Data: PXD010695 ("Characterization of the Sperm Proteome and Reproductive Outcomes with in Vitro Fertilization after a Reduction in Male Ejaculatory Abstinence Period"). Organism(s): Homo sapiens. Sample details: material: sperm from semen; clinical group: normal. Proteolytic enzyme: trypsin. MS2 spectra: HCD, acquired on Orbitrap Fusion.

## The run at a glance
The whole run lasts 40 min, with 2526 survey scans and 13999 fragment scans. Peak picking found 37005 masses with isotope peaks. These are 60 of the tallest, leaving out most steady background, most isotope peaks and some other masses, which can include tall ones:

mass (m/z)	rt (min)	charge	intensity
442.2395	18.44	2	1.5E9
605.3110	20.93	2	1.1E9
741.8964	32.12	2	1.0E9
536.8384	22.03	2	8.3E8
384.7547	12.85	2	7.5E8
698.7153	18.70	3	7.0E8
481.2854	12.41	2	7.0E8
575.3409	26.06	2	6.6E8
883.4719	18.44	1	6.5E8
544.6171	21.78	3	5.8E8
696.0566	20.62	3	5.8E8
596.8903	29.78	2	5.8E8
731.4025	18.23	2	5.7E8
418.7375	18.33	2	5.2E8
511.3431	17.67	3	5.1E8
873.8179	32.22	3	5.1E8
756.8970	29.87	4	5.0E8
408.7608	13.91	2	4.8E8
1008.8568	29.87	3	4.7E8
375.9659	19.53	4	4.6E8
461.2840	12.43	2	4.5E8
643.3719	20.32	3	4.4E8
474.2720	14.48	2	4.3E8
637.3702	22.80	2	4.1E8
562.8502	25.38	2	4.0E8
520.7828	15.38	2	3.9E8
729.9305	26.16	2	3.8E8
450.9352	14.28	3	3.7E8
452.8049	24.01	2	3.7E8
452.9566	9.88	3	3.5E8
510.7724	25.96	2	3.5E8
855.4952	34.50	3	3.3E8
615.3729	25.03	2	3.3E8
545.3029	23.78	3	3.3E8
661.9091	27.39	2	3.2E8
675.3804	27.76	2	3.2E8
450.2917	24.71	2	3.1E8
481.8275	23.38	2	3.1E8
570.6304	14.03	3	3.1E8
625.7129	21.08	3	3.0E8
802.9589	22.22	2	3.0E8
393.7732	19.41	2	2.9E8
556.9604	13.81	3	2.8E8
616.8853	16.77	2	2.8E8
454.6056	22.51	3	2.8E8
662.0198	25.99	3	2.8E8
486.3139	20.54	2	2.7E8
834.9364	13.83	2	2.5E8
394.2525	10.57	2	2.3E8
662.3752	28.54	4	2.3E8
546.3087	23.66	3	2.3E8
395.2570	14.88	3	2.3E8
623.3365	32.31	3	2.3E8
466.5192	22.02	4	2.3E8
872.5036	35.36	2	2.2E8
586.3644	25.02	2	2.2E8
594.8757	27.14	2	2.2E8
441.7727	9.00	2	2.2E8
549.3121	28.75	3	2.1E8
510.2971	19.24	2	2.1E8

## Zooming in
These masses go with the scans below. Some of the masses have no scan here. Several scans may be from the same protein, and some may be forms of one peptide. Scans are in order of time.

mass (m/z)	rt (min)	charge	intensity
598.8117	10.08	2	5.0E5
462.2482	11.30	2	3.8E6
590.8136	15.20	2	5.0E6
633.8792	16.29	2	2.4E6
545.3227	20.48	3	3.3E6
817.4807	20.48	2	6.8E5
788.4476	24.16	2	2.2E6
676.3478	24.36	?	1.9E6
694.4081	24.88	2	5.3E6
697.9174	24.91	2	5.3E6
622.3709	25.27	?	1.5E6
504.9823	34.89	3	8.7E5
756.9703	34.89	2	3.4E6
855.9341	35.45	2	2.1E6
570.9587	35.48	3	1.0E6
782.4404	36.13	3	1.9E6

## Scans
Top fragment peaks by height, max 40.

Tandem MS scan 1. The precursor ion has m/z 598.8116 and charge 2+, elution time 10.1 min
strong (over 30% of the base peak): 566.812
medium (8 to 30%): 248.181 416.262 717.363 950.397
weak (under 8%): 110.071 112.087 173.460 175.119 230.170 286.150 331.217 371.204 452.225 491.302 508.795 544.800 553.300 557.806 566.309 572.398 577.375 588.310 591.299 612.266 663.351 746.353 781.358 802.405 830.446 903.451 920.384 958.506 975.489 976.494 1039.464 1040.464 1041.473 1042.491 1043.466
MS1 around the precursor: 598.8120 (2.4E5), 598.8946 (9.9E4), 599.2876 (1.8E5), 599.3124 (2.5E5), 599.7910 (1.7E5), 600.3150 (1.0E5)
Candidate sequences:
* (+229.16)-TTSM(+15.99)DIQR (0.90)
Ions assigned: 566.812 p-CH4SO++, 717.363 b_5-CH4SO, 416.262 y_3, 175.119 y_1, 230.170 tag ion, 781.358 b_5, 958.506 b_7-CH4SO, 286.150 y_2-NH3, 830.446 b_6-CH4SO, 112.087 immonium R-NH3, 491.302 a_3, 802.405 y_7-CH4SO, 331.217 b_1

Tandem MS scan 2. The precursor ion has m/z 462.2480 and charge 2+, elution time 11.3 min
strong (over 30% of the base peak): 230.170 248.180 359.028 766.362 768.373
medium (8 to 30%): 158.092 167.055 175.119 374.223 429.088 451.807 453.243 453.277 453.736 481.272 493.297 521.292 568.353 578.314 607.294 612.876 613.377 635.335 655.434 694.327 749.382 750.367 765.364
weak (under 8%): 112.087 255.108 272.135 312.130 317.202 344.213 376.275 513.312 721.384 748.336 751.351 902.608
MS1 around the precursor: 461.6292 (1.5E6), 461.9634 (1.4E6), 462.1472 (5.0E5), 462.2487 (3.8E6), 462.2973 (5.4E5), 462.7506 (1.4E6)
Candidate sequences:
* (+229.16)-SGFGGNR (0.85)
Ions assigned: 230.170 tag ion, 175.119 y_1, 635.335 b_5, 578.314 b_4, 749.382 b_6, 521.292 b_3, 453.736 p-NH3++, 453.243 p-H2O++, 607.294 y_6, 493.297 a_3, 374.223 b_2, 158.092 y_1-NH3, 721.384 a_6, 112.087 immonium R-NH3, 317.202 b_1, 272.135 y_2-NH3

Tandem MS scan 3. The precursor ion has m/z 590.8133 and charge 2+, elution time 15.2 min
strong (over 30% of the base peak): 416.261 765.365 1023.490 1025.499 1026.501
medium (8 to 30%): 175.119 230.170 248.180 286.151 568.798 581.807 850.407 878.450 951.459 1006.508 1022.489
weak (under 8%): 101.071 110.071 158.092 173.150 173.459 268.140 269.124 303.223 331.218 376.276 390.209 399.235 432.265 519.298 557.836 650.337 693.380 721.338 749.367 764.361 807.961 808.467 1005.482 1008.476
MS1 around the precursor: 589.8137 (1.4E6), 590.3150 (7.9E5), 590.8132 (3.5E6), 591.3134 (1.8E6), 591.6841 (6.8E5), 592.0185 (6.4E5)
Compared with scan 1, this peptide measures about 16.00 Da lighter. The peaks in common include scan 1's b_1, y_1 and y_3. Shifted by that mass: scan 1's b_5 to 765.365.
Candidate sequences:
* (+229.16)-TTSMDIQR (0.99)
Ions assigned: 765.365 b_5, 416.261 y_3, 175.119 y_1, 230.170 tag ion, 878.450 b_6, 1006.508 b_7, 581.807 p-H2O++, 850.407 y_7, 286.151 y_2-NH3, 519.298 b_3, 331.218 b_1, 650.337 b_4, 749.367 y_6, 432.265 b_2, 101.071 immonium Q, 158.092 y_1-NH3, 399.235 y_3-NH3, 303.223 a_1

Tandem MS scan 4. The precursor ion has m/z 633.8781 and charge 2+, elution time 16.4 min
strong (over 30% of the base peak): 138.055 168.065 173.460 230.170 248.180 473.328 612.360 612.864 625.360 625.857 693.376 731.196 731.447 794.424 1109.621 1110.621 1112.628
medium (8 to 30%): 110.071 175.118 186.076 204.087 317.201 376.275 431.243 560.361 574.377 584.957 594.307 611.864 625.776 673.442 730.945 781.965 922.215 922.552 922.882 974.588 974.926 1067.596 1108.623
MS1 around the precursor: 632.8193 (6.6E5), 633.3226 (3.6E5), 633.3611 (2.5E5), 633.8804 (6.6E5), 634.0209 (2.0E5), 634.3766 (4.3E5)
Candidate sequences:
* (+229.16)-SNYVTPK(+229.16) (0.99)
Ions assigned: 230.170 tag ion, 473.328 y_2, 794.424 b_5, 693.376 b_4, 625.360 p-NH3++, 574.377 y_3, 376.275 y_1, 594.307 b_3, 431.243 b_2, 317.201 b_1, 673.442 y_4

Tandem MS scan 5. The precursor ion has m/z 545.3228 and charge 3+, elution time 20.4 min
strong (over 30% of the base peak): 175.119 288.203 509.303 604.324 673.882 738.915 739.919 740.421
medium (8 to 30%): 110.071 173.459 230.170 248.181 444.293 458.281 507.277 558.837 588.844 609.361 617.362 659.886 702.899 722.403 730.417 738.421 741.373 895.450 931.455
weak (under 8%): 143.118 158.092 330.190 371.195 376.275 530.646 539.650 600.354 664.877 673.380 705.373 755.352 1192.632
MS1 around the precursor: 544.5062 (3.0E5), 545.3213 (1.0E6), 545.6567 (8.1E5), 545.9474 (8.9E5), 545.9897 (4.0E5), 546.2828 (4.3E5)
Candidate sequences:
* (+229.16)-LDK(+229.16)SDVTEIR (0.99)
Ions assigned: 673.882 b_8++, 288.203 y_2, 509.303 b_5++, 175.119 y_1, 230.170 tag ion, 617.362 y_5, 588.844 y_8++, 609.361 b_7++, 730.417 b_9++, 458.281 b_2, 558.837 b_6++, 539.650 p-NH3+++, 664.877 b_8-H2O++, 158.092 y_1-NH3, 600.354 b_7-H2O++

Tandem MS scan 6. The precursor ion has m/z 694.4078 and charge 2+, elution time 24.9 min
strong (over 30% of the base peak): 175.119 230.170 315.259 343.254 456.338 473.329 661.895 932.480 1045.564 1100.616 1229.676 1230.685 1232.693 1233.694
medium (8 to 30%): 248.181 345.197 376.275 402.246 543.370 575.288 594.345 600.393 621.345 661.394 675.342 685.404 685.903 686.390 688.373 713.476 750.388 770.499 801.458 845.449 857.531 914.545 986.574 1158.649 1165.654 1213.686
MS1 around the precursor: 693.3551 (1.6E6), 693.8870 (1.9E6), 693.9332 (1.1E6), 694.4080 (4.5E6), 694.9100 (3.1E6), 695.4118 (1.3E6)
Candidate sequences:
* (+229.16)-LISGLGSENIR (0.99)
Ions assigned: 230.170 tag ion, 1045.564 y_10, 343.254 b_1, 932.480 y_9, 175.119 y_1, 456.338 b_2, 1100.616 b_9, 315.259 a_1, 685.903 p-NH3++, 986.574 b_8, 713.476 b_5, 402.246 y_3, 845.449 y_8, 685.404 p-H2O++, 600.393 b_4, 770.499 b_6, 543.370 b_3, 857.531 b_7, 675.342 y_6

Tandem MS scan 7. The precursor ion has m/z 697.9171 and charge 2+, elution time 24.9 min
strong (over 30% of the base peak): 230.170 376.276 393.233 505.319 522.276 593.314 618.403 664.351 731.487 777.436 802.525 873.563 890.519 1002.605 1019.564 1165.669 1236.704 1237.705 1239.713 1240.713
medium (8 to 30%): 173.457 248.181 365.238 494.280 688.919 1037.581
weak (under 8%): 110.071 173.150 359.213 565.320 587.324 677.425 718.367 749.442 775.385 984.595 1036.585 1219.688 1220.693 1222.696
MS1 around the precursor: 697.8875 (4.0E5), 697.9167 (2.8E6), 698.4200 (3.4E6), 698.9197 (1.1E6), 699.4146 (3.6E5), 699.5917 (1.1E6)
Candidate sequences:
* (+229.16)-YEAAILEK(+229.16) (0.99)
Ions assigned: 230.170 tag ion, 664.351 b_4, 777.436 b_5, 618.403 y_3, 376.276 y_1, 522.276 b_2, 873.563 y_6, 1002.605 y_7, 593.314 b_3, 802.525 y_5, 890.519 b_6, 731.487 y_4, 393.233 b_1, 505.319 y_2, 1019.564 b_7, 688.919 p-H2O++, 365.238 a_1, 494.280 a_2, 749.442 a_5, 565.320 a_3, 984.595 y_7-H2O

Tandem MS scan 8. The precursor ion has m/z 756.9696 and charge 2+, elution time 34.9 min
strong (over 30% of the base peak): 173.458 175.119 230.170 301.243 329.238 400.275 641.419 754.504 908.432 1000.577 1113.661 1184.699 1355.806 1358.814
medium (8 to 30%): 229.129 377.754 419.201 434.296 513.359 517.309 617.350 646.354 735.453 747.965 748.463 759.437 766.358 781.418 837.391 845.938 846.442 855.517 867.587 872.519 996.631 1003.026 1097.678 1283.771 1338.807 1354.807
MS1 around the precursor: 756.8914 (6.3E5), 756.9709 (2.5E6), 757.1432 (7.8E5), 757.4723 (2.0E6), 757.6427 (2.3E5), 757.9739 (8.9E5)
Candidate sequences:
* (+229.16)-VALQLLETAVAR (0.99)
Ions assigned: 1184.699 y_11, 230.170 tag ion, 329.238 b_1, 1113.661 y_10, 754.504 b_5, 301.243 a_1, 175.119 y_1, 400.275 b_2, 1000.577 y_9, 641.419 b_4, 517.309 y_5, 513.359 b_3, 872.519 y_8, 996.631 b_7, 867.587 b_6, 759.437 y_7, 748.463 p-NH3++, 747.965 p-H2O++, 1097.678 b_8, 229.129 y_2-NH3, 646.354 y_6

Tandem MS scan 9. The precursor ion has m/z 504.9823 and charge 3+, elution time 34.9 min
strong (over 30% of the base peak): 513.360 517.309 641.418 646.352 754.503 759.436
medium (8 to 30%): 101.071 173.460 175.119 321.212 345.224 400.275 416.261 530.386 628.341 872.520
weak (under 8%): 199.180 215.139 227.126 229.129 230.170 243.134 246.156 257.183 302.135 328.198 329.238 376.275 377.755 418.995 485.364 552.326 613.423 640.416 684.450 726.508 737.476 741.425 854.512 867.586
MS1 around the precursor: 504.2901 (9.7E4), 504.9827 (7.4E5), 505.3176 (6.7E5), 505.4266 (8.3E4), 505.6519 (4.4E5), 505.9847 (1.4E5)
The same neutral mass as scan 8, in a different charge state and at about the same time. The peaks in common include scan 8's b_4, b_5, b_6, y_1, y_5, y_6, y_7 and y_8.
Candidate sequences:
* (+229.16)-VALQLLETAVAR (0.99)
Ions assigned: 641.418 b_4, 646.352 y_6, 754.503 b_5, 513.360 b_3, 517.309 y_5, 759.436 y_7, 400.275 b_2, 872.520 y_8, 628.341 y_6-H2O, 416.261 y_4, 175.119 y_1, 345.224 y_3, 101.071 immonium Q, 246.156 y_2, 613.423 a_4, 741.425 y_7-H2O, 867.586 b_6, 329.238 b_1, 229.129 y_2-NH3, 243.134 internal LE, 737.476 b_5-NH3, 328.198 y_3-NH3, 230.170 tag ion, 215.139 internal LE-CO, 726.508 a_5, 485.364 a_3, 854.512 y_8-H2O, 302.135 internal ETA

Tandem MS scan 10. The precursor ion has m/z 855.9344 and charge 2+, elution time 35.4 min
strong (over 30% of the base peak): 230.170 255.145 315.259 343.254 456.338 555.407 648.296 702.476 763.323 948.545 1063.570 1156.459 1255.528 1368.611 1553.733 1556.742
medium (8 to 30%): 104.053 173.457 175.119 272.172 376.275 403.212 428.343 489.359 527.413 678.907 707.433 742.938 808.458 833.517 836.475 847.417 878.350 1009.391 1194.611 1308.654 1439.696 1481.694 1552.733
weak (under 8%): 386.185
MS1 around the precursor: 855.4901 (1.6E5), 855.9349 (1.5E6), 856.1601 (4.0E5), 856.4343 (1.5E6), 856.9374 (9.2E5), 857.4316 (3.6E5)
Candidate sequences:
* (+229.16)-LLVFMDDMNMPR (0.99)
Ions assigned: 648.296 y_5, 230.170 tag ion, 456.338 b_2, 343.254 b_1, 763.323 y_6, 1368.611 y_11, 555.407 b_3, 1156.459 y_9, 1063.570 b_7, 1255.528 y_10, 255.145 y_2-NH3, 315.259 a_1, 702.476 b_4, 948.545 b_6, 1308.654 b_9, 272.172 y_2, 1009.391 y_8, 1194.611 b_8, 878.350 y_7, 104.053 immonium M, 833.517 b_5, 428.343 a_2, 1439.696 b_10, 527.413 a_3, 175.119 y_1, 847.417 p-NH3++, 403.212 y_3, 386.185 y_3-NH3

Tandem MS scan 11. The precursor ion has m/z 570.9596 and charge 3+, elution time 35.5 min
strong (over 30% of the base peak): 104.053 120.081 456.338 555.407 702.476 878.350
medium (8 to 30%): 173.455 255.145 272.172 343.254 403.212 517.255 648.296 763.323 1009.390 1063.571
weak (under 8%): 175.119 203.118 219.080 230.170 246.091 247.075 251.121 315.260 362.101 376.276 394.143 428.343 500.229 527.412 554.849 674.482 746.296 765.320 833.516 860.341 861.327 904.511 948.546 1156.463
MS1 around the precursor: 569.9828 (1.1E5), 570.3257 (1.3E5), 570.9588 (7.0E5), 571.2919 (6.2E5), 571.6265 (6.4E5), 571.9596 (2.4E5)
The same neutral mass as scan 10, in a different charge state and at about the same time. The peaks in common include that scan's y_1, y_2, y_3, y_5, y_6, y_7, y_8 and y_9.
Candidate sequences:
* (+229.16)-LLVFMDDMNMPR (0.99)
Ions assigned: 555.407 b_3, 702.476 b_4, 878.350 y_7, 120.081 immonium F, 456.338 b_2, 104.053 immonium M, 763.323 y_6, 517.255 y_4, 648.296 y_5, 272.172 y_2, 1063.571 b_7, 1009.390 y_8, 255.145 y_2-NH3, 343.254 b_1, 403.212 y_3, 674.482 a_4, 175.119 y_1, 527.412 a_3, 362.101 internal MDD, 833.516 b_5, 861.327 y_7-NH3, 247.075 internal MD, 230.170 tag ion, 860.341 y_7-H2O, 219.080 internal MD-CO, 500.229 y_4-NH3, 315.260 a_1, 1156.463 y_9, 948.546 b_6, 428.343 a_2, 746.296 y_6-NH3, 246.091 internal MN, 394.143 internal FMD

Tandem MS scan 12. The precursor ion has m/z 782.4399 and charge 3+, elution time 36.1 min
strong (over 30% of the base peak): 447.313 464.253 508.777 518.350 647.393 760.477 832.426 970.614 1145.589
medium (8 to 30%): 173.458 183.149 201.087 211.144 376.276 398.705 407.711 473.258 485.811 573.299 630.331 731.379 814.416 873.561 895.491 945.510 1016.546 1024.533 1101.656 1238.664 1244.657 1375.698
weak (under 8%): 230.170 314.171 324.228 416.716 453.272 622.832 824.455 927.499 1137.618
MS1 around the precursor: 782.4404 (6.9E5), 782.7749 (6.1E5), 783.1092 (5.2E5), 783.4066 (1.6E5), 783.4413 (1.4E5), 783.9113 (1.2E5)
Candidate sequences:
* (+229.16)-AEAETTLAEVMPILEAAK(+229.16) (0.99)
Ions assigned: 970.614 y_7, 1145.589 b_9, 518.350 y_3, 647.393 y_4, 832.426 b_6, 760.477 y_5, 447.313 y_2, 945.510 b_7, 1244.657 b_10, 376.276 y_1, 814.416 b_6-H2O, 1016.546 b_8, 183.149 internal PI-CO, 1101.656 y_8, 1375.698 b_11, 211.144 internal PI, 201.087 internal EA, 731.379 b_5, 630.331 b_4, 485.811 y_7++, 873.561 y_6, 230.170 tag ion, 927.499 b_7-H2O, 314.171 internal LAE, 324.228 internal PIL, 453.272 internal PILE

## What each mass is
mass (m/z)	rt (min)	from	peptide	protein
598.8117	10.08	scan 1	(+229.16)-TTSM(+15.99)DIQR	DNAH10
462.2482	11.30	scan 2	(+229.16)-SGFGGNR	DNAH10
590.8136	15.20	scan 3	(+229.16)-TTSMDIQR	DNAH10
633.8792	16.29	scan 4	(+229.16)-SNYVTPK(+229.16)	DNAH10
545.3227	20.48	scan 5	(+229.16)-LDK(+229.16)SDVTEIR	DNAH10
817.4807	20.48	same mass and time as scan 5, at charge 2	(+229.16)-LDK(+229.16)SDVTEIR	DNAH10
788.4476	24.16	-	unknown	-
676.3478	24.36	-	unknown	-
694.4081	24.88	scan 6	(+229.16)-LISGLGSENIR	DNAH10
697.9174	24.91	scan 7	(+229.16)-YEAAILEK(+229.16)	DNAH10
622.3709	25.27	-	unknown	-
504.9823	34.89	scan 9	(+229.16)-VALQLLETAVAR	DNAH10
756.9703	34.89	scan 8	(+229.16)-VALQLLETAVAR	DNAH10
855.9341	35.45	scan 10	(+229.16)-LLVFMDDMNMPR	DNAH10
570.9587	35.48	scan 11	(+229.16)-LLVFMDDMNMPR	DNAH10
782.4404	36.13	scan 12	(+229.16)-AEAETTLAEVMPILEAAK(+229.16)	DNAH10

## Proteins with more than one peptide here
- Scans 1, 2, 3, 4, 5, 6, 7, 8, 9, 10, 11 and 12: 9 peptides of Dynein axonemal heavy chain 10 (DNAH10, Q8IVF4). These scans cover residues 2488-2495, 2517-2528, 3014-3020, 3122-3139, 3145-3154, 3296-3303, 3323-3333, 3899-3905 and 3918-3929 of its 4471 residues.